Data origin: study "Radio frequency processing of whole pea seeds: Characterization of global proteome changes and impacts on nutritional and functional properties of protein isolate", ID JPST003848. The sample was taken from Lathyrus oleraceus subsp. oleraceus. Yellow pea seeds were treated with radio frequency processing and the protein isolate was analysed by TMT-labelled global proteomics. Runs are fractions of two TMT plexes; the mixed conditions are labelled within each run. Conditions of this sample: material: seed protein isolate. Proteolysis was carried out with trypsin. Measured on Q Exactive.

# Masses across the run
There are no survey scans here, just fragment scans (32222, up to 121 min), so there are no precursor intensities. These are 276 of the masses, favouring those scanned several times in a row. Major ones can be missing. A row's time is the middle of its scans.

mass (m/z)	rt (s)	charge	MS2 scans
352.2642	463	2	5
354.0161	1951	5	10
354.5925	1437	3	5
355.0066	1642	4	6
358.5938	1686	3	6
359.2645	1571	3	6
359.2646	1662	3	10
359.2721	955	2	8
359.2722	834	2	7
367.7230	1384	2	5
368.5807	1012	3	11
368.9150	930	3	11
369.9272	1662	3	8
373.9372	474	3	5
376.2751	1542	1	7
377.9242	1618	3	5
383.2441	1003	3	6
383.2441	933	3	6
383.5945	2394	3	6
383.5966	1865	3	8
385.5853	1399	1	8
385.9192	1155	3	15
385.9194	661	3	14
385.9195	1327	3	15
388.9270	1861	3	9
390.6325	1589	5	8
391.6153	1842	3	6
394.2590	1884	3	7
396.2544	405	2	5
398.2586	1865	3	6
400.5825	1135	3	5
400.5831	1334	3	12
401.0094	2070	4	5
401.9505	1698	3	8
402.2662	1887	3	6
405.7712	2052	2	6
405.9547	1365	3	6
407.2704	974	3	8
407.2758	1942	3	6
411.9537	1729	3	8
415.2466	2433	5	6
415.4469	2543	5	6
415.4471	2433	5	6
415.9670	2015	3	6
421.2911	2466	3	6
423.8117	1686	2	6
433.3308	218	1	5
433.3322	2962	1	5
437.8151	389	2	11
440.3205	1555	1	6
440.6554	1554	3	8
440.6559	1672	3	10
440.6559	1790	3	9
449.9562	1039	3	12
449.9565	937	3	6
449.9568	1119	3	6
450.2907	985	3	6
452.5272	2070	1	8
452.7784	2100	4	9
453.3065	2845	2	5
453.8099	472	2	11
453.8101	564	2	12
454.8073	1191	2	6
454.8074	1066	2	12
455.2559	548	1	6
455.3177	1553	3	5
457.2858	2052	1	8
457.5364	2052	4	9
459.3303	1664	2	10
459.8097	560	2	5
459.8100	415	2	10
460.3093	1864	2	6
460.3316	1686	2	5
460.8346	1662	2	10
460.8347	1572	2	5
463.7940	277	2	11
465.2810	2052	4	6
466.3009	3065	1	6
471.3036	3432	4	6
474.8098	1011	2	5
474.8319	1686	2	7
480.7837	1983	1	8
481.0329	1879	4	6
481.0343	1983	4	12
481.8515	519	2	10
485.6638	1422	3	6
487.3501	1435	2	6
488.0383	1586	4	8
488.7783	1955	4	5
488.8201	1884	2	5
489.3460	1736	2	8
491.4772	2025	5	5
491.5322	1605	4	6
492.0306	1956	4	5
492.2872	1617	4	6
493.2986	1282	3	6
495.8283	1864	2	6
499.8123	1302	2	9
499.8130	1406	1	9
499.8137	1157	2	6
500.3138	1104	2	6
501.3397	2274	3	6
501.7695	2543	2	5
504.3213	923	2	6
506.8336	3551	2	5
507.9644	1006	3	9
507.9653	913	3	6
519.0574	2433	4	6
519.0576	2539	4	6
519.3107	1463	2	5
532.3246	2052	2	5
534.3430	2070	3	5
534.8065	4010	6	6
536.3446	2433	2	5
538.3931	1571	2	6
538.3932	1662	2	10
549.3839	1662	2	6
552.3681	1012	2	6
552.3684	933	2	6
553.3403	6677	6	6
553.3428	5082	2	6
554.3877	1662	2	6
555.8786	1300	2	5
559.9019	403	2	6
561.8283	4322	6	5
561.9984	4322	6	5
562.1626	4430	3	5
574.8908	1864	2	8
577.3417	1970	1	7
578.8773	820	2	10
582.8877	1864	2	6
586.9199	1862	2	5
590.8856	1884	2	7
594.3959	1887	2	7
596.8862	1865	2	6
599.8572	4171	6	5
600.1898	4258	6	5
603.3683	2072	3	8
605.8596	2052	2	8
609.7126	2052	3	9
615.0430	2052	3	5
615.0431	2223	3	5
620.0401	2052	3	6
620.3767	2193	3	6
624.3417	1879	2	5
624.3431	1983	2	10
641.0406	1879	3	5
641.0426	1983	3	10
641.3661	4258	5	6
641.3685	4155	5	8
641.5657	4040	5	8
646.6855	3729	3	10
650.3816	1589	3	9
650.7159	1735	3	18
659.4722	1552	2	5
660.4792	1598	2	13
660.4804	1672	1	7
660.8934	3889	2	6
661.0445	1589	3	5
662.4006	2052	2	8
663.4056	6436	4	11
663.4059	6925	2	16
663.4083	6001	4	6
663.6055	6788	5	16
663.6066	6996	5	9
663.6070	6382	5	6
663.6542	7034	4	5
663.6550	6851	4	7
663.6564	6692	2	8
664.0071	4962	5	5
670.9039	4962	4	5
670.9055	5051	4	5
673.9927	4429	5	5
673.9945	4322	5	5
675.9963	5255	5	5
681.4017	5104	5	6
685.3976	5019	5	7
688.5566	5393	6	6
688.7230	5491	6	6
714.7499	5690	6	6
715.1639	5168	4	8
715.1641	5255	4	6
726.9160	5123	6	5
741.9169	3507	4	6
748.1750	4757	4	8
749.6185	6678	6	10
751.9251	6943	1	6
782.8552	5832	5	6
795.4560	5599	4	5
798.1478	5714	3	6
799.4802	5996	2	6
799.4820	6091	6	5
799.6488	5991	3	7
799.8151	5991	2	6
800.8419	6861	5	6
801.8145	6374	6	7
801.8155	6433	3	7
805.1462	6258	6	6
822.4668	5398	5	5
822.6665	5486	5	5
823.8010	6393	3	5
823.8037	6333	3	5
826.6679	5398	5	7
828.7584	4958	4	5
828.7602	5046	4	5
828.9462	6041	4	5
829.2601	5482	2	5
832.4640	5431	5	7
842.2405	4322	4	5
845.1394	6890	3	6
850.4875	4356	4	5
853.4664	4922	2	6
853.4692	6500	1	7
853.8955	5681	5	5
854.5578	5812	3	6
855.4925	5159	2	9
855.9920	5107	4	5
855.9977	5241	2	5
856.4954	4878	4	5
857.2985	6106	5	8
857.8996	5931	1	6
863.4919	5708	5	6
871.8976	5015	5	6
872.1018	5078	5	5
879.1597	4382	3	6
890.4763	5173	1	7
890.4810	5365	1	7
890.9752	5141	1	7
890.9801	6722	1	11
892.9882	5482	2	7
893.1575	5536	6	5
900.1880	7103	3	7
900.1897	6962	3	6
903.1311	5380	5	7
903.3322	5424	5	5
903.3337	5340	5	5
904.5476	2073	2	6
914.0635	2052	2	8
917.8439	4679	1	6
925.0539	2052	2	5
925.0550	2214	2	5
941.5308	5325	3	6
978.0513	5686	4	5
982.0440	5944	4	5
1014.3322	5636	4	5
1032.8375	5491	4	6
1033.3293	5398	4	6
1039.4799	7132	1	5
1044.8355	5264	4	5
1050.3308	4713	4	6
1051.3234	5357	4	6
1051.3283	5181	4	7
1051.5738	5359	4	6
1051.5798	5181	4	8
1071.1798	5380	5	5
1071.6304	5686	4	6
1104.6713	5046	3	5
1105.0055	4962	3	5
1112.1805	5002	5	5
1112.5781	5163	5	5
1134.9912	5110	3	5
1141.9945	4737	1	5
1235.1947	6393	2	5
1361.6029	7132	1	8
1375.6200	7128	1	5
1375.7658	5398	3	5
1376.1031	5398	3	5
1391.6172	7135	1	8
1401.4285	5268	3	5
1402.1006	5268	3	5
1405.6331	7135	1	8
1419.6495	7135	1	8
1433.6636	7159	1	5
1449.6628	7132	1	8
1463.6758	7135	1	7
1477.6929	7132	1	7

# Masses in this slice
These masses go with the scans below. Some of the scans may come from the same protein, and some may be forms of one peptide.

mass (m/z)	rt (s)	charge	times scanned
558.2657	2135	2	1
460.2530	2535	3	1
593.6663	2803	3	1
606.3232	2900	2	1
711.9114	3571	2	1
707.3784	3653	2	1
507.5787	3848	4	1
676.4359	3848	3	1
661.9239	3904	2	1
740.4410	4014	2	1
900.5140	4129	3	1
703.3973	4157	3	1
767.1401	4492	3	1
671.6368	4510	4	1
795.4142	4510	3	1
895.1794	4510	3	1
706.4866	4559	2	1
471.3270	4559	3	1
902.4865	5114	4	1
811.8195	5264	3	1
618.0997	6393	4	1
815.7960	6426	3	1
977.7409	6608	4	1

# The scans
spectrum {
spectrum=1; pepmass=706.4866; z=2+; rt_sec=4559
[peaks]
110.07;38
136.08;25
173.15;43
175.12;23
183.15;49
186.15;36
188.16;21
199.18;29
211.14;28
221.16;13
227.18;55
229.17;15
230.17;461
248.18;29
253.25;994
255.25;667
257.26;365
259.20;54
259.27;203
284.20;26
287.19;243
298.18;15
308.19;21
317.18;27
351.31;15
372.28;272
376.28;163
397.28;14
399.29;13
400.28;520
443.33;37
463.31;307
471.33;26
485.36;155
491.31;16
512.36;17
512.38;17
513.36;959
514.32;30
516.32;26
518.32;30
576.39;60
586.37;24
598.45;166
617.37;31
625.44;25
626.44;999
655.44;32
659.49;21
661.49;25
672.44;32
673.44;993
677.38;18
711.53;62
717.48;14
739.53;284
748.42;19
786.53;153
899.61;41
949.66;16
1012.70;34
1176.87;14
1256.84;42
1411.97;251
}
Possible sequences:
1) [TMT6plex]-GLLLIPISK[TMT6plex] (confident)
Source protein: Alpha-dioxygenase PIOX (alphaDOX1, Q5GQ66)
Assignments: b4 626.44, y4 673.44, b3 513.36, b2 400.28, whole tag 230.17, y2 463.31, b5 739.53, a2 372.28, parent 1411.97, b1 287.19, a4 598.45, y1 376.28, a3 485.36, y5 786.53, a5 711.53, y3 576.39, LL internal 227.18, a1 259.20, IP-CO internal 183.15, y6 899.61, y7 1012.70, y4-H2O 655.44, LL-CO internal 199.18, IP internal 211.14, b7 949.66, PIS internal 298.18

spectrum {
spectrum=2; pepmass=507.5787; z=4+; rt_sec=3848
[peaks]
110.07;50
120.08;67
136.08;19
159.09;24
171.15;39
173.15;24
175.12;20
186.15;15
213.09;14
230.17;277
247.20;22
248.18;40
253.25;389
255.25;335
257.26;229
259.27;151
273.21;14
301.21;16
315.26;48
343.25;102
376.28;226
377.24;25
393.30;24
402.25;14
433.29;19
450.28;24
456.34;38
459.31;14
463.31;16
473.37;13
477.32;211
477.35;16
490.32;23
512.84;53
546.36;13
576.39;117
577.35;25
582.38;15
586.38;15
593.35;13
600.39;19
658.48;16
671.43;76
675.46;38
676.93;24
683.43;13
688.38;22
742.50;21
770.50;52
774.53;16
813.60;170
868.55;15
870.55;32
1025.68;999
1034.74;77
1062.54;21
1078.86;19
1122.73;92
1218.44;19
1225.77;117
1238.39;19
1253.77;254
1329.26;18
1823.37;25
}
Possible sequences:
1) [TMT6plex]-LLK[TMT6plex]PDPMVVVTK[TMT6plex] (confident)
Source protein: Alpha-dioxygenase PIOX (alphaDOX1, Q5GQ66)
Assignments: b5 1025.68, whole tag 230.17, b7 1253.77, y1 376.28, y2 477.32, b3 813.60, a7 1225.77, y3 576.39, b1 343.25, b6 1122.73, a1 315.26, b2 456.34, y4 675.46, b8^2+ 676.93, y5 774.53, y2-H2O 459.31, PD internal 213.09

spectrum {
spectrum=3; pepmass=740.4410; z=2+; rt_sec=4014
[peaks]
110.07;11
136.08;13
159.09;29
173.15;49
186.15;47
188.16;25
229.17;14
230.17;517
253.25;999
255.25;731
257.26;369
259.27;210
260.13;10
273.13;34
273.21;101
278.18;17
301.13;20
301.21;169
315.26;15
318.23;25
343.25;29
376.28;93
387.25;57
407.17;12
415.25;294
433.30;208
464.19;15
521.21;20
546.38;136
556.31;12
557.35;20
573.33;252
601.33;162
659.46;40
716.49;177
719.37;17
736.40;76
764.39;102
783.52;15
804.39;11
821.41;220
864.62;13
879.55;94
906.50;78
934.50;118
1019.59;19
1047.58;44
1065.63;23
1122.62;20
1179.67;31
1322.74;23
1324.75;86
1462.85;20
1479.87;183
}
Possible sequences:
1) [TMT6plex]-ANWYGLLGK[TMT6plex] (confident)
Source protein: Alpha-dioxygenase PIOX (alphaDOX1, Q5GQ66)
Assignments: whole tag 230.17, b2 415.25, a3 573.33, b5 821.41, y2 433.30, parent 1479.87, y5 716.49, b1 301.21, b3 601.33, y3 546.38, b6 934.50, b4 764.39, a1 273.21, y6 879.55, y1 376.28, a6 906.50, a4 736.40, a2 387.25, b7 1047.58, y4 659.46, y8 1179.67, immonium W 159.09, y7 1065.63, NWYG internal 521.21, a7 1019.59, NWY internal 464.19, immonium Y 136.08, WYG internal 407.17, b5-NH3 804.39

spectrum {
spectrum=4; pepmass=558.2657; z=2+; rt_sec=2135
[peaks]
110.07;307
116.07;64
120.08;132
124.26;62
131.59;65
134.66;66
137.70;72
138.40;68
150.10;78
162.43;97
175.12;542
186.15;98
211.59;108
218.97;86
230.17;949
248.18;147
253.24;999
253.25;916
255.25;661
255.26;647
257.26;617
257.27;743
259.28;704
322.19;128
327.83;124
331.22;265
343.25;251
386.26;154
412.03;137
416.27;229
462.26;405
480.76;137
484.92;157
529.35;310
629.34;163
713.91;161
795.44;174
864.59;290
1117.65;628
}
Possible sequences: no confident match

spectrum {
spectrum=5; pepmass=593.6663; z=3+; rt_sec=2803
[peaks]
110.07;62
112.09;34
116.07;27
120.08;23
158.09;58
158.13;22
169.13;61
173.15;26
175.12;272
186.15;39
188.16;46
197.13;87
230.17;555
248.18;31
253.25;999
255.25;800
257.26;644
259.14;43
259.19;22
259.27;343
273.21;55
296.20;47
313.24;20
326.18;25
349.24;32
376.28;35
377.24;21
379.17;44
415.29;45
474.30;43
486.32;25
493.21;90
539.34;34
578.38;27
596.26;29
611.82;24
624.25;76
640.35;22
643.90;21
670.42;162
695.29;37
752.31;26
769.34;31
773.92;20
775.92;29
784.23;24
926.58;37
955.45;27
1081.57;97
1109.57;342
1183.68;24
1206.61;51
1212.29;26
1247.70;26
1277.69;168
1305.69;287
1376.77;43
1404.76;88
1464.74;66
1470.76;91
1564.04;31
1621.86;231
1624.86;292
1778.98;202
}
Possible sequences:
1) [+229.1629]-C[+45.9877]NMAGK[+229.1629]PVVVTR (probable)
Source protein: Pyruvate kinase (KIW84_064783, A0A9D5A6L6)
Assignments: whole tag 230.17, b6 1109.57, b8 1305.69, y1 175.12, parent 1778.98, a8 1277.69, y6 670.42, a6 1081.57, b2 493.21, b9 1404.76, b3 624.25, y1-NH3 158.09, b7 1206.61, PVV internal 296.20, b1 379.17, y4 474.30, y2-NH3 259.14, a9 1376.77, b4 695.29, immonium R-NH3 112.09, a3 596.26, y9^2+ 578.38, b5 752.31, AGK[+229.1629] internal 486.32, y10^2+ 643.90

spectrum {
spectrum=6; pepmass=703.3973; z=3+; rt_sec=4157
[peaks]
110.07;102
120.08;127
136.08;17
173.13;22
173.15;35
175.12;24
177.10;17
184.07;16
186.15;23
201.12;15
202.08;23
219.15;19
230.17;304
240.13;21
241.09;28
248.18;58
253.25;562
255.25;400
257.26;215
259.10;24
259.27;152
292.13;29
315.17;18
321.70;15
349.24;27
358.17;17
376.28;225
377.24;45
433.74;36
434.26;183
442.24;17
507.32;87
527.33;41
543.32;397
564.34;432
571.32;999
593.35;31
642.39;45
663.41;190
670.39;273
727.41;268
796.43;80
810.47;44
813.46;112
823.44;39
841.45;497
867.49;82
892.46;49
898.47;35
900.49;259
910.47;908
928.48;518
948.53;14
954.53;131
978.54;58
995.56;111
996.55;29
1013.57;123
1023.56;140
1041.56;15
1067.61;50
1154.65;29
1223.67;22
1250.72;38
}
Possible sequences:
1) [TMT6plex]-FGHVGNSILSGFVGMK[TMT6plex] (confident)
Source protein: Alpha-dioxygenase PIOX (alphaDOX1, Q5GQ66)
Assignments: b3 571.32, b7-H2O 910.47, b7 928.48, b6 841.45, y3 564.34, a3 543.32, whole tag 230.17, b4 670.39, b5 727.41, a7 900.49, y1 376.28, y4 663.41, b2 434.26, b8-H2O 1023.56, y7 954.53, immonium F 120.08, a8 1013.57, a6 813.46, immonium H 110.07, y6 867.49, y8 1067.61, b1 377.24, a4 642.39, y5 810.47, b6-H2O 823.44, SGF internal 292.13, b9 1154.65, GNS-H2O internal 241.09, a1 349.24, GNS internal 259.10, NS internal 202.08, SI-CO internal 173.13, b10-H2O 1223.67, NSI internal 315.17, VGNS internal 358.17, NS-H2O internal 184.07, b8 1041.56, SI internal 201.12

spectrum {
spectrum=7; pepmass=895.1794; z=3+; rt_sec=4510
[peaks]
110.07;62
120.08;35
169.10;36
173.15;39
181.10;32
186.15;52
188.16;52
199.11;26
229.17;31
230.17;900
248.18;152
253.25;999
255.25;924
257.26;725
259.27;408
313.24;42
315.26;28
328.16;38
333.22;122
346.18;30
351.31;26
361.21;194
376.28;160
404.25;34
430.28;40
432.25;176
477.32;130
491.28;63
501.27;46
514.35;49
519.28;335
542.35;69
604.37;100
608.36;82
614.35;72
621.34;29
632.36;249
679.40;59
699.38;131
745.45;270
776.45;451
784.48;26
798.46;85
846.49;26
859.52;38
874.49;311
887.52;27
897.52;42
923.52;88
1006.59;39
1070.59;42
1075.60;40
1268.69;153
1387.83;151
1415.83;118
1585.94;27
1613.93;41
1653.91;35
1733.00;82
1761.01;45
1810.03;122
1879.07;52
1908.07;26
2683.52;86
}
Possible sequences:
1) [TMT6plex]-MASILEPSK[TMT6plex]PTFFPAMTK[TMT6plex] (confident)
Source protein: Pyruvate kinase (KIW84_064783, A0A9D5A6L6)
Assignments: whole tag 230.17, y5 776.45, b3 519.28, b6 874.49, b5 745.45, b4 632.36, b1 361.21, b2 432.25, y1 376.28, y9 1268.69, a9 1387.83, y2 477.32, y12 1810.03, a1 333.22, b9 1415.83, a4 604.37, y6 923.52, parent 2683.52, a12 1733.00, y3 608.36, b4-H2O 614.35, PSK[TMT6plex] internal 542.35, a3 491.28, y4 679.40, b3-H2O 501.27, b12 1761.01, y7 1070.59, b11 1613.93, PTF-H2O internal 328.16, immonium F 120.08, a2 404.25, PTF internal 346.18, PSK[TMT6plex]PTF internal 887.52, a11 1585.94, a6 846.49, b13 1908.07

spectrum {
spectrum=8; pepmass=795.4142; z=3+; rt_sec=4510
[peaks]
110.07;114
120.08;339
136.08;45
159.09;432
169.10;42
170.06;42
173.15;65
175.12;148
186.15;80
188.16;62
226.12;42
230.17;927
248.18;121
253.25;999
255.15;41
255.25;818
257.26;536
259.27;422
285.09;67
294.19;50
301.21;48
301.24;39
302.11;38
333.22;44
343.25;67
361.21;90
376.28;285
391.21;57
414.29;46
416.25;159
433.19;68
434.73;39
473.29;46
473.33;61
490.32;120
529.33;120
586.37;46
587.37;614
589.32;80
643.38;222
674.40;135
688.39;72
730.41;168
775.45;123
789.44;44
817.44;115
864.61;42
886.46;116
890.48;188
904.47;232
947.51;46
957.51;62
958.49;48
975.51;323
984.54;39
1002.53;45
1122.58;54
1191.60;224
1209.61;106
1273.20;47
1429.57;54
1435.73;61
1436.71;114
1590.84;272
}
Possible sequences:
1) [TMT6plex]-WLNSSSAFSVWDTSPNK[TMT6plex] (confident)
Source protein: Alpha-dioxygenase PIOX (alphaDOX1, Q5GQ66)
Assignments: whole tag 230.17, y3 587.37, immonium W 159.09, immonium F 120.08, b7 975.51, y1 376.28, b6 904.47, b9-H2O 1191.60, b3 643.38, y6 890.48, b4 730.41, b1 416.25, y4 674.40, y5 775.45, b2 529.33, y2 490.32, b6-H2O 886.46, b5 817.44, b9 1209.61, b7-H2O 957.51, b8 1122.58, y3^2+ 294.19, a7 947.51, y2-NH3 473.29, a5 789.44, WD internal 302.11

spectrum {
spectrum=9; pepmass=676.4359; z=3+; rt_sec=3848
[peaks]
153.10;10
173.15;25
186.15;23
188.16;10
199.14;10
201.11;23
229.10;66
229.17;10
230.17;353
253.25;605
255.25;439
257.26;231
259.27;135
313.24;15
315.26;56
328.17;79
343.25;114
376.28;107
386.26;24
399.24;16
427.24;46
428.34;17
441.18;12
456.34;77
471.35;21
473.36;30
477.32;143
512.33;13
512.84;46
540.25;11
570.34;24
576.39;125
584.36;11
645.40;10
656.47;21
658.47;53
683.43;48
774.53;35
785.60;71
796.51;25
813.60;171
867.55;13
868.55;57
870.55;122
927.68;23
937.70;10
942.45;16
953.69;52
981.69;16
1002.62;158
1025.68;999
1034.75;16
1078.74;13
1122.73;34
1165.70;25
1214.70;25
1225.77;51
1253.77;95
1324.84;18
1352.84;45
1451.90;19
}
Same neutral mass as scan 2, in a different charge state and at about the same time. Shared peaks include scan 2's b3, b5, b6, b7, y1, y2, y3 and y5.
Possible sequences:
1) [TMT6plex]-LLK[TMT6plex]PDPMVVVTK[TMT6plex] (confident)
Source protein: Alpha-dioxygenase PIOX (alphaDOX1, Q5GQ66)
Assignments: b5 1025.68, whole tag 230.17, b3 813.60, y7 1002.62, y2 477.32, y3 576.39, b1 343.25, y1 376.28, b7 1253.77, PMV internal 328.17, b2 456.34, a3 785.60, PM internal 229.10, a1 315.26, a7 1225.77, LK[TMT6plex]PD internal 683.43, PMVV internal 427.24, b8 1352.84, y5 774.53, b6 1122.73, y9 1214.70, K[TMT6plex]PD internal 570.34, PM-CO internal 201.11, LK[TMT6plex] internal 471.35, b9 1451.90, a8 1324.84, a2 428.34, PDPM internal 441.18, PDPMV internal 540.25, VV internal 199.14

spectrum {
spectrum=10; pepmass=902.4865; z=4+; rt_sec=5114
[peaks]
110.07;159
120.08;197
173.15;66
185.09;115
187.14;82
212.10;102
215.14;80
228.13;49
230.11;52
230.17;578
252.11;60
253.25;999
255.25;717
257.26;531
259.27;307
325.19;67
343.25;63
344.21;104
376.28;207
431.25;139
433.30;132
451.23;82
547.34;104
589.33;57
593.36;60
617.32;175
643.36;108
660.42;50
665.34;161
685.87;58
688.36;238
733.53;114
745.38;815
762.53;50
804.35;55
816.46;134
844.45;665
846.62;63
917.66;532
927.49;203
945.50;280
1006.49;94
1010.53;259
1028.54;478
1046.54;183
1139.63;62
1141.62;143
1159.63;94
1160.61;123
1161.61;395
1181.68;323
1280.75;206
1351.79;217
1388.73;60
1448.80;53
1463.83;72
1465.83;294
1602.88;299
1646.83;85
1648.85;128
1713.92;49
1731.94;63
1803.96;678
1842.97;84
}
Possible sequences:
1) [+229.1629]-NSWAGVTTLQTLFVQEHNAVC[+45.9877]DALK[+229.1629]K[+229.1629] (probable)
Source protein: Alpha-dioxygenase PIOX (alphaDOX1, Q5GQ66)
Assignments: b5 745.38, b6 844.45, whole tag 230.17, y4 917.66, b8-H2O 1028.54, y6 1181.68, y10 1602.88, y9 1465.83, b7 945.50, b4 688.36, y8 1351.79, y1 376.28, y7 1280.75, b7-H2O 927.49, immonium F 120.08, b8 1046.54, b3 617.32, immonium H 110.07, b9-H2O 1141.62, b2 431.25, a6 816.46, y2 733.53, b1 344.21, QT-H2O internal 212.10, b9 1159.63, y12-NH3 1842.97, TL-CO internal 187.14, TL internal 215.14, y11 1731.94, y3 846.62, b11 1388.73, HN internal 252.11, a3 589.33, y9-NH3 1448.80, QT internal 230.11, VQ internal 228.13, y11-H2O 1713.92

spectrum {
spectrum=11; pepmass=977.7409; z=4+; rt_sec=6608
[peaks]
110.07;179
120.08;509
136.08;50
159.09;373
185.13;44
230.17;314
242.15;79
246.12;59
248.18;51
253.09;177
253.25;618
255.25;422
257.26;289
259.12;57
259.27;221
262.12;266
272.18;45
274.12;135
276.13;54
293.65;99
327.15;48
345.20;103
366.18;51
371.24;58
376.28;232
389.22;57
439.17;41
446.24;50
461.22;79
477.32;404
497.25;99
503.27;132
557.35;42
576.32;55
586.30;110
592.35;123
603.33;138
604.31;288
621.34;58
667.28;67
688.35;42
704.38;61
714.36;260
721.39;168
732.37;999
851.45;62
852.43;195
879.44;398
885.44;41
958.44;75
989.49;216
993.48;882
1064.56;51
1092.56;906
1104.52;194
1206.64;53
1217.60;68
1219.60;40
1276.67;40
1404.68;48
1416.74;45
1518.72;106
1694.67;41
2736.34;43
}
Possible sequences:
1) [TMT6plex]-DTGTQFNVIAASWIQFMIHDWIDHMEDTK[TMT6plex] (confident)
Source protein: Alpha-dioxygenase PIOX (alphaDOX1, Q5GQ66)
Assignments: b5 732.37, b8 1092.56, b7 993.48, immonium F 120.08, y2 477.32, b6 879.44, immonium W 159.09, whole tag 230.17, b4 604.31, FN internal 262.12, b5-H2O 714.36, y1 376.28, y6 989.49, y5 852.43, y7 1104.52, immonium H 110.07, HD internal 253.09, y4 721.39, SW internal 274.12, b3 503.27, y3 592.35, b4-H2O 586.30, b1 345.20, IQ internal 242.15, y8 1217.60, a6 851.45, a5 704.38, SW-CO internal 246.12, IQF internal 389.22, a4 576.32, QF internal 276.13, a8 1064.56, IHD internal 366.18, b2 446.24, b12-H2O 1416.74, IA internal 185.13, HDW internal 439.17, b10 1276.67

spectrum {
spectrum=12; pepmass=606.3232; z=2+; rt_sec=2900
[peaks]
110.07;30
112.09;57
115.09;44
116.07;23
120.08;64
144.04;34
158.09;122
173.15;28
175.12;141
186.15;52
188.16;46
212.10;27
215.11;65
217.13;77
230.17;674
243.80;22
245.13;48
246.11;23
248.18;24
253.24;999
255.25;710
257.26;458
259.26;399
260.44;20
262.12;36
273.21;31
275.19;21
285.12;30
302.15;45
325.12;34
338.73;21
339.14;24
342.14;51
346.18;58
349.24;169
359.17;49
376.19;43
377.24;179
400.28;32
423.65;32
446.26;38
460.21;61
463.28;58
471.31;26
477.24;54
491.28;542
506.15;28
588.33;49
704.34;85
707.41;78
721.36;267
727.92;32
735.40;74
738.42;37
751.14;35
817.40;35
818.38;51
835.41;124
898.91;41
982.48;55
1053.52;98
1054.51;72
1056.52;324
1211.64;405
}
Possible sequences:
1) [TMT6plex]-FNPFTGSGR (confident)
Source protein: Uncharacterized protein (KIW84_070281, A0A9D4VH50)
Assignments: whole tag 230.17, b2 491.28, parent 1211.64, y7 721.36, b1 377.24, a1 349.24, y1 175.12, y8 835.41, y1-NH3 158.09, y7-NH3 704.34, a4 707.41, b4 735.40, y2-NH3 215.11, immonium F 120.08, y5-NH3 460.21, a2 463.28, PFT internal 346.18, immonium R-NH3 112.09, y5 477.24, y8-NH3 818.38, y4-NH3 359.17, b3 588.33, y3-NH3 302.15, y4 376.19, y8-H2O 817.40, TGS internal 246.11

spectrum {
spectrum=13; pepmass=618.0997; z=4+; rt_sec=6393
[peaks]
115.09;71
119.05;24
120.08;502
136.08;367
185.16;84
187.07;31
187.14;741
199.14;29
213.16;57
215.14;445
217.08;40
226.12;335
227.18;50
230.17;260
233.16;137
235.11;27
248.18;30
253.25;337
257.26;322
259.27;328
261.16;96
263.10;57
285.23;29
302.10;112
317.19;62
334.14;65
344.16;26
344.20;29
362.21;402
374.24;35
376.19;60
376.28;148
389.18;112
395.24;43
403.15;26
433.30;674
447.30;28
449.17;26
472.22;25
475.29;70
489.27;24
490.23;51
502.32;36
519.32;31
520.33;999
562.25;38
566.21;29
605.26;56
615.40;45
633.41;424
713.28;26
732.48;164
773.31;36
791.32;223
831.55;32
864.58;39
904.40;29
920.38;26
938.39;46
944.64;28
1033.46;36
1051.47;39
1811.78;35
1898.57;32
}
Possible sequences: unknown

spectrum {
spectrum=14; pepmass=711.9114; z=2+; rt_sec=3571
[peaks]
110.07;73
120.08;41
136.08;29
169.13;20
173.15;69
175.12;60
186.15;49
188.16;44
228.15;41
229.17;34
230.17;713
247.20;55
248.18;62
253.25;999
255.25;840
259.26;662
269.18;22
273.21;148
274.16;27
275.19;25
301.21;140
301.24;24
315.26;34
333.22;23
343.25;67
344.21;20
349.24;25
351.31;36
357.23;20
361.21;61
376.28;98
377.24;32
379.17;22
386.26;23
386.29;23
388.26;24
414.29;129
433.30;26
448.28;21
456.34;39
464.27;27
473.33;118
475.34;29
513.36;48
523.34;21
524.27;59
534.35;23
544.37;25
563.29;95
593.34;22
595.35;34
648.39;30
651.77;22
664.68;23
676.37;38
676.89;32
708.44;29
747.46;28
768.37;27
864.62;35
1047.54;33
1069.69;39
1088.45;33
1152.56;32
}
Possible sequences:
1) [+229.1629]-ALC[+45.9877]LVNTGK[+229.1629] (probable)
Source protein: Selenoprotein O (KIW84_066553, A0A9D5ABR3)
Assignments: whole tag 230.17, a1 273.21, b1 301.21, b2 414.29, y1 376.28, b3 563.29, b4 676.37, y4 648.39, y5 747.46, y2 433.30, a2 386.29, y3 534.35

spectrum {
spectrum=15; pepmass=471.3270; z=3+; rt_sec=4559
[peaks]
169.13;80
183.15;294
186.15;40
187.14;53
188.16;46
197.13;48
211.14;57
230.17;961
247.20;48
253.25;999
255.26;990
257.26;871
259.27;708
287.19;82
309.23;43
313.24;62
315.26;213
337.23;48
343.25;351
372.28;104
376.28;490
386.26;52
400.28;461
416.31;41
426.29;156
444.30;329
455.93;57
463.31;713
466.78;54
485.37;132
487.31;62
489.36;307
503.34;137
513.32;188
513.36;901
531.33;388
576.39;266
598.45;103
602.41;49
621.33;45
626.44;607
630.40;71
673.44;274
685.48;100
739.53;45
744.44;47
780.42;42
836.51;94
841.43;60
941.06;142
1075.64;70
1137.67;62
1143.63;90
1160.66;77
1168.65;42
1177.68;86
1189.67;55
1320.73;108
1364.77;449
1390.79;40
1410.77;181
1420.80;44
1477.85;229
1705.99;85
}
The same neutral mass as scan 1, in a different charge state and at about the same time. The peaks in common include scan 1's b2, b3, b4, b5, y1, y2, y3 and y4.
Possible sequences:
1) [TMT6plex]-GLLLIPISK[TMT6plex] (confident)
Source protein: Alpha-dioxygenase PIOX (alphaDOX1, Q5GQ66)
Assignments: whole tag 230.17, b3 513.36, y2 463.31, b4 626.44, y1 376.28, b2 400.28, y4 673.44, y3 576.39, a3 485.37, a2 372.28, a4 598.45, b1 287.19, y4^2+ 337.23, b5 739.53

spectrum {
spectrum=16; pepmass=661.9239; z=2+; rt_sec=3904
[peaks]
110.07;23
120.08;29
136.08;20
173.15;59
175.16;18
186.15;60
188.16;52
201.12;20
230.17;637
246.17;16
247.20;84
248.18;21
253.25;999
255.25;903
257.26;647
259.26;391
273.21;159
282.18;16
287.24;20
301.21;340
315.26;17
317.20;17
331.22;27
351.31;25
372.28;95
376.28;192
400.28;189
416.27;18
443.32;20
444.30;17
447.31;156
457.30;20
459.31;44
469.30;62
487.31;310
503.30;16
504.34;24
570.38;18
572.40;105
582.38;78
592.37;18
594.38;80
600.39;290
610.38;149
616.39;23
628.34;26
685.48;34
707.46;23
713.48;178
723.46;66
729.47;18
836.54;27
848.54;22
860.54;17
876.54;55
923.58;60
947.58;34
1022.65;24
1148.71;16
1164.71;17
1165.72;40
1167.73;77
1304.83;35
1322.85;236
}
Possible sequences:
1) [TMT6plex]-LGSLLFSK[TMT6plex] (likely)
Assignments: whole tag 230.17, b3 487.31, b4 600.39, parent 1322.85, y1 376.28, b2 400.28, b5 713.48, y3 610.38, a4 572.40, a2 372.28, b4-H2O 582.38, y4 723.46, b3-H2O 469.30, y6 923.58, a3 459.31, b7 947.58, a5 685.48, immonium F 120.08, y5 836.54, y3-H2O 592.37, a1 315.26, b6 860.54

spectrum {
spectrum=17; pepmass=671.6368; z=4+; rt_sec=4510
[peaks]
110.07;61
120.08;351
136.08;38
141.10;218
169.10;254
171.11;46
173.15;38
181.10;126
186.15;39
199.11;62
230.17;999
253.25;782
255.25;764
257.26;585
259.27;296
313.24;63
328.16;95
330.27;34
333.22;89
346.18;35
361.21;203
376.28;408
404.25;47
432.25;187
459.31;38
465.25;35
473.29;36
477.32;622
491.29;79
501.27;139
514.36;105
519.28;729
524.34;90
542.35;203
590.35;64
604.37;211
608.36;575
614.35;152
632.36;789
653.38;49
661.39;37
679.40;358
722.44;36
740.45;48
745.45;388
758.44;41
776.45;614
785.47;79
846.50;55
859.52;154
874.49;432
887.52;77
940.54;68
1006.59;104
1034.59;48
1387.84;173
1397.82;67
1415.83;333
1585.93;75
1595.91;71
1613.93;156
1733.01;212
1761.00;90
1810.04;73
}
Same neutral mass as scan 7, in a different charge state and at about the same time. Shared peaks include that scan's b11, b12, y1, y2, y3, y4, y5 and y12.
Possible sequences:
1) [TMT6plex]-MASILEPSK[TMT6plex]PTFFPAMTK[TMT6plex] (confident)
Source protein: Pyruvate kinase (KIW84_064783, A0A9D5A6L6)
Assignments: whole tag 230.17, b4 632.36, b3 519.28, y2 477.32, y5 776.45, y3 608.36, b6 874.49, y1 376.28, b5 745.45, y4 679.40, immonium F 120.08, b9 1415.83, PA internal 169.10, PA-CO internal 141.10, a12 1733.01, a4 604.37, PSK[TMT6plex] internal 542.35, b1 361.21, b2 432.25, a9 1387.84, b11 1613.93, b4-H2O 614.35, b3-H2O 501.27, PT-H2O internal 181.10, PTF-H2O internal 328.16, b12 1761.00, PSK[TMT6plex]-H2O internal 524.34, a1 333.22, a3 491.29, PSK[TMT6plex]PTF internal 887.52, a11 1585.93, y12 1810.04, b11-H2O 1595.91, b9-H2O 1397.82, y3-H2O 590.35, PT internal 199.11, a6 846.50, PSK[TMT6plex]PT internal 740.45, a2 404.25, PT-CO internal 171.11, y5-H2O 758.44, y2-H2O 459.31, y4-H2O 661.39, PTF internal 346.18

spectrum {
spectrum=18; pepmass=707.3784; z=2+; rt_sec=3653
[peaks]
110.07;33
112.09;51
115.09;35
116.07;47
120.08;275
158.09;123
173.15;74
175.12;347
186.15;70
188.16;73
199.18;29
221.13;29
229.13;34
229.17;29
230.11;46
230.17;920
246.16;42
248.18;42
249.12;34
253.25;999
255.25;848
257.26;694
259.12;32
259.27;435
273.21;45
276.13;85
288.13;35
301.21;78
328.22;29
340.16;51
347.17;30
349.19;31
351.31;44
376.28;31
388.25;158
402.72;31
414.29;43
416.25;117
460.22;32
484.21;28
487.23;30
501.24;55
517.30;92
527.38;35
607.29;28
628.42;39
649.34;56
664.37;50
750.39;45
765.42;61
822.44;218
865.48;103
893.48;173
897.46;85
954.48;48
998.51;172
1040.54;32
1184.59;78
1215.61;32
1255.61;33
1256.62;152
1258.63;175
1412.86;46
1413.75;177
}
Possible sequences:
1) [TMT6plex]-WTFTGAFQAR (confident)
Source protein: Pyruvate kinase (KIW84_064783, A0A9D5A6L6)
Assignments: whole tag 230.17, y1 175.12, immonium F 120.08, b5 822.44, parent 1413.75, b6 893.48, y9 998.51, a1 388.25, y1-NH3 158.09, b1 416.25, a6 865.48, b2 517.30, GAF internal 276.13, y8 897.46, b4 765.42, y6 649.34, immonium R-NH3 112.09, b3 664.37, TGA internal 230.11, y7 750.39, y2 246.16, y2-NH3 229.13, b7 1040.54, AFQ internal 347.17

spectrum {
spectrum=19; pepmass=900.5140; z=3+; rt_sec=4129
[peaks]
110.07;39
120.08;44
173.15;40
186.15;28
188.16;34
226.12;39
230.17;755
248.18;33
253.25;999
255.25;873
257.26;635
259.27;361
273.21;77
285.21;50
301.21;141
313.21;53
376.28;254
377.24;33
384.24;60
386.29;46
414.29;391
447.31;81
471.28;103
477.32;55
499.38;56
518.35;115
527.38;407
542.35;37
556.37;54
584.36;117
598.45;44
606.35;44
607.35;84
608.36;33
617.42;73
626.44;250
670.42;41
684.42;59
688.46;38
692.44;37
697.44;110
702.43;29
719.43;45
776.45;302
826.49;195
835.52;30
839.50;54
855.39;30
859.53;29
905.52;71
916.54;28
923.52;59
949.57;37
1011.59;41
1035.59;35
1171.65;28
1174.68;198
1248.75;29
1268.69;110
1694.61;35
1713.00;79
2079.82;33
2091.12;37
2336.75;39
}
Relative to scan 17, this peptide measures about 16.00 Da heavier. Shared peaks include scan 17's y1, y2, y3 and y5.
Possible sequences:
1) [TMT6plex]-M[Oxidation]ASILEPSK[TMT6plex]PTFFPAMTK[TMT6plex] (probable)
Source protein: Pyruvate kinase (KIW84_064783, A0A9D5A6L6)
Assignments: whole tag 230.17, y5 776.45, y1 376.28, b6-CH4SO 826.49, b4-CH4SO 584.36, b5-CH4SO 697.44, y9 1268.69, b3-CH4SO 471.28, b12-CH4SO 1713.00, y12^2+ 905.52, b2-CH4SO 384.24, y6 923.52, y2 477.32, immonium F 120.08, y3 608.36, y8 1171.65

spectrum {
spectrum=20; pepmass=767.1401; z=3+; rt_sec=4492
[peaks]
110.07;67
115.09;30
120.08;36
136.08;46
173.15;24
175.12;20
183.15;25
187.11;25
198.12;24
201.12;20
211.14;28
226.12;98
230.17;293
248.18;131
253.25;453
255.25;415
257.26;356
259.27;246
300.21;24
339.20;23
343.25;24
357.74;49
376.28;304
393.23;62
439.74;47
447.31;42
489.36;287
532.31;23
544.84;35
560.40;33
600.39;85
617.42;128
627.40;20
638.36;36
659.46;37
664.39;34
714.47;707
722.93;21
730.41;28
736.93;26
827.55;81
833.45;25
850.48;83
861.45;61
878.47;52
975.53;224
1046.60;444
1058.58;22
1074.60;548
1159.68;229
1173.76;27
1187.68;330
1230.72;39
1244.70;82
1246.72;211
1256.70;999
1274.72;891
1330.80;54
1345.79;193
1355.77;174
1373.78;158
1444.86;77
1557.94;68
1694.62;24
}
Possible sequences:
1) [TMT6plex]-YRPTMPVISVVIPQLK[TMT6plex] (confident)
Source protein: Pyruvate kinase (KIW84_064783, A0A9D5A6L6)
Assignments: b9-H2O 1256.70, b9 1274.72, y4 714.47, b7 1074.60, a7 1046.60, b8 1187.68, y1 376.28, whole tag 230.17, y2 489.36, a8 1159.68, b6 975.53, a9 1246.72, a10 1345.79, b10-H2O 1355.77, b10 1373.78, y3 617.42, PQ internal 226.12, y3-NH3 600.39, a5 850.48, y5 827.55, b1 393.23, b5-NH3 861.45, b5 878.47, y4^2+ 357.74, b5^2+ 439.74, immonium Y 136.08, b4-NH3 730.41, IP internal 211.14, b11^2+ 736.93, IP-CO internal 183.15, SV internal 187.11, PQ-CO internal 198.12, IPQ internal 339.20, b2-NH3 532.31, IS internal 201.12

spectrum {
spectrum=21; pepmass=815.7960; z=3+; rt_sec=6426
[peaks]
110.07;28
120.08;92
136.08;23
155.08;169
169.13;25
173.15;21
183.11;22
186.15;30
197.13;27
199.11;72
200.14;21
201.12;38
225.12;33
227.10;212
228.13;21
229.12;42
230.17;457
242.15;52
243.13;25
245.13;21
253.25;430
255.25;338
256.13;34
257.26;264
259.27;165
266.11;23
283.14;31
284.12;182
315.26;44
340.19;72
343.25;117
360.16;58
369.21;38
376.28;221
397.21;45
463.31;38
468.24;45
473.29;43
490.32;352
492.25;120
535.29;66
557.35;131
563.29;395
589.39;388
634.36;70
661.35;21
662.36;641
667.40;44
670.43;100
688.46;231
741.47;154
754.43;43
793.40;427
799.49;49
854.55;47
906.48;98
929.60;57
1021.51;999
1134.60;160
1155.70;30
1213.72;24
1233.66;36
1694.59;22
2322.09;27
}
Possible sequences:
1) [+229.1629]-LC[+45.9877]AVMLDIVGPELQVVNK[+229.1629] (probable)
Source protein: Pyruvate kinase (KIW84_064783, A0A9D5A6L6)
Assignments: b7 1021.51, b4 662.36, whole tag 230.17, b5 793.40, b3 563.29, y3 589.39, y2 490.32, y4 688.46, y1 376.28, PE internal 227.10, GPE internal 284.12, GP internal 155.08, b8 1134.60, b2 492.25, b1 343.25, b6 906.48, PEL internal 340.19, PE-CO internal 199.11, a4 634.36, a3 535.29, MLD internal 360.16, y6 929.60, LQ internal 242.15, y5-NH3 799.49, PELQ internal 468.24, GPEL internal 397.21, a1 315.26, y2-NH3 473.29, LD internal 229.12, LD-CO internal 201.12, b9 1233.66, EL-H2O internal 225.12, y8 1155.70, EL internal 243.13, GPE-H2O internal 266.11, QV-CO internal 200.14, QV internal 228.13, ML internal 245.13

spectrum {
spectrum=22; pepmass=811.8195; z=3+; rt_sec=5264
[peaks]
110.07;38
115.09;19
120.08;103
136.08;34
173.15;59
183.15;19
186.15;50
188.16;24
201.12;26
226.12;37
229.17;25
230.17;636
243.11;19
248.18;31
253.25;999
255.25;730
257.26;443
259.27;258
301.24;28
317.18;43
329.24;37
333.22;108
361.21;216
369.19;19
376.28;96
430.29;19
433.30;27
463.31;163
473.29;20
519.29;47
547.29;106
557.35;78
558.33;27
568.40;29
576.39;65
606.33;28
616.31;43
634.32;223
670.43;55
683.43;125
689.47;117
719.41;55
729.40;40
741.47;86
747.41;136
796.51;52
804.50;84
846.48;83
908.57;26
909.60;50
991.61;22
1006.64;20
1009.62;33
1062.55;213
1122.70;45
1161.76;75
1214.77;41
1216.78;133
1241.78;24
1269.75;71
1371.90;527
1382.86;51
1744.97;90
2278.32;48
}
Possible sequences:
1) [TMT6plex]-MWSIVTDPIK[TMT6plex]DLISK[TMT6plex] (confident)
Source protein: Alpha-dioxygenase PIOX (alphaDOX1, Q5GQ66)
Assignments: whole tag 230.17, y8 1371.90, b3 634.32, b1 361.21, b7 1062.55, y2 463.31, b4 747.41, DPIK[TMT6plex] internal 683.43, y4 689.47, a1 333.22, b2 547.29, y1 376.28, b11 1744.97, y5 804.50, b5 846.48, y6 1161.76, y3 576.39, a4 719.41, PIK[TMT6plex]DL internal 796.51, PIK[TMT6plex]DLI internal 909.60, a2 519.29, b3-H2O 616.31, b4-H2O 729.40, PIK[TMT6plex] internal 568.40, a3 606.33

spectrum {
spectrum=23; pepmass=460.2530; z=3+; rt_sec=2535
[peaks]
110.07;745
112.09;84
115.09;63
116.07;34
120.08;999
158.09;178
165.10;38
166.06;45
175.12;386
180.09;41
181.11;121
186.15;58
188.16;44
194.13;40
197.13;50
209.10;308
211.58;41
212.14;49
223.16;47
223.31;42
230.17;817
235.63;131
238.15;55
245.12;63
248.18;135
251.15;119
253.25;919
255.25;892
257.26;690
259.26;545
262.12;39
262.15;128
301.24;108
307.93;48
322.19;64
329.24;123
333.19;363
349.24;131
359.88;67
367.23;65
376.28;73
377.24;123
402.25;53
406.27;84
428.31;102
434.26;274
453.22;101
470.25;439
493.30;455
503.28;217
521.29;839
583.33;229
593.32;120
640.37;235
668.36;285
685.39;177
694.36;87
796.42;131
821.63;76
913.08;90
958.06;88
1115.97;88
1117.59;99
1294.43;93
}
Possible sequences:
1) [TMT6plex]-FGSFQIHASR (confident)
Source protein: Selenoprotein O (KIW84_066553, A0A9D5ABR3)
Assignments: immonium F 120.08, b3 521.29, whole tag 230.17, immonium H 110.07, a3 493.30, y4 470.25, y1 175.12, y3 333.19, HA internal 209.10, b4 668.36, b2 434.26, a4 640.37, y5 583.33, b3-H2O 503.28, y1-NH3 158.09, b5 796.42, y4^2+ 235.63, a1 349.24, y2 262.15, b1 377.24, HA-CO internal 181.11, IH internal 251.15, y4-NH3 453.22, b8 1117.59, y6-NH3 694.36, a2 406.27, immonium R-NH3 112.09, IHA internal 322.19, y2-NH3 245.12, IH-CO internal 223.16

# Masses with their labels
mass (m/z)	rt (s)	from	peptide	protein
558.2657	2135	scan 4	no label	-
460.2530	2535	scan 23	[TMT6plex]-FGSFQIHASR	Selenoprotein O (A0A9D5ABR3)
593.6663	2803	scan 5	[+229.1629]-C[+45.9877]NMAGK[+229.1629]PVVVTR	Pyruvate kinase (A0A9D5A6L6)
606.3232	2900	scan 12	[TMT6plex]-FNPFTGSGR	Uncharacterized protein (A0A9D4VH50)
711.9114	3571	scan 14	[+229.1629]-ALC[+45.9877]LVNTGK[+229.1629]	Selenoprotein O (A0A9D5ABR3)
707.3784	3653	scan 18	[TMT6plex]-WTFTGAFQAR	Pyruvate kinase (A0A9D5A6L6)
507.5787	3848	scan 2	[TMT6plex]-LLK[TMT6plex]PDPMVVVTK[TMT6plex]	alphaDOX1
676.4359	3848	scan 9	[TMT6plex]-LLK[TMT6plex]PDPMVVVTK[TMT6plex]	alphaDOX1
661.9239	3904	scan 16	[TMT6plex]-LGSLLFSK[TMT6plex] (uncertain)	-
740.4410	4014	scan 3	[TMT6plex]-ANWYGLLGK[TMT6plex]	alphaDOX1
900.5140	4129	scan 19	[TMT6plex]-M[Oxidation]ASILEPSK[TMT6plex]PTFFPAMTK[TMT6plex]	Pyruvate kinase (A0A9D5A6L6)
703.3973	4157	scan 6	[TMT6plex]-FGHVGNSILSGFVGMK[TMT6plex]	alphaDOX1
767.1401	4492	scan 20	[TMT6plex]-YRPTMPVISVVIPQLK[TMT6plex]	Pyruvate kinase (A0A9D5A6L6)
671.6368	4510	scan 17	[TMT6plex]-MASILEPSK[TMT6plex]PTFFPAMTK[TMT6plex]	Pyruvate kinase (A0A9D5A6L6)
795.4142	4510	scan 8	[TMT6plex]-WLNSSSAFSVWDTSPNK[TMT6plex]	alphaDOX1
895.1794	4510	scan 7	[TMT6plex]-MASILEPSK[TMT6plex]PTFFPAMTK[TMT6plex]	Pyruvate kinase (A0A9D5A6L6)
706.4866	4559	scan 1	[TMT6plex]-GLLLIPISK[TMT6plex]	alphaDOX1
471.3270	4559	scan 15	[TMT6plex]-GLLLIPISK[TMT6plex]	alphaDOX1
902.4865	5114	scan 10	[+229.1629]-NSWAGVTTLQTLFVQEHNAVC[+45.9877]DALK[+229.1629]K[+229.1629]	alphaDOX1
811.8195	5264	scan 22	[TMT6plex]-MWSIVTDPIK[TMT6plex]DLISK[TMT6plex]	alphaDOX1
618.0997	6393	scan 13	no label	-
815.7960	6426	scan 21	[+229.1629]-LC[+45.9877]AVMLDIVGPELQVVNK[+229.1629]	Pyruvate kinase (A0A9D5A6L6)
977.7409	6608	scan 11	[TMT6plex]-DTGTQFNVIAASWIQFMIHDWIDHMEDTK[TMT6plex]	alphaDOX1

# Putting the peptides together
- Scans 1, 2, 3, 6, 8, 9, 10, 11, 15 and 22: 8 peptides of Alpha-dioxygenase PIOX (alphaDOX1, Q5GQ66). These scans cover residues 1-15, 130-141, 150-178, 271-296, 342-350, 356-371, 505-513 and 615-631 of its 643 residues.
- Scans 5, 7, 17, 18, 19, 20 and 21: 5 peptides of Pyruvate kinase (KIW84_064783, A0A9D5A6L6). These scans cover residues 14-31, 86-103, 302-313, 428-443 and 449-458 of its 526 residues.
- Scans 14 and 23: 2 peptides of Selenoprotein O (KIW84_066553, A0A9D5ABR3). These scans cover residues 240-248 and 278-287 of its 616 residues.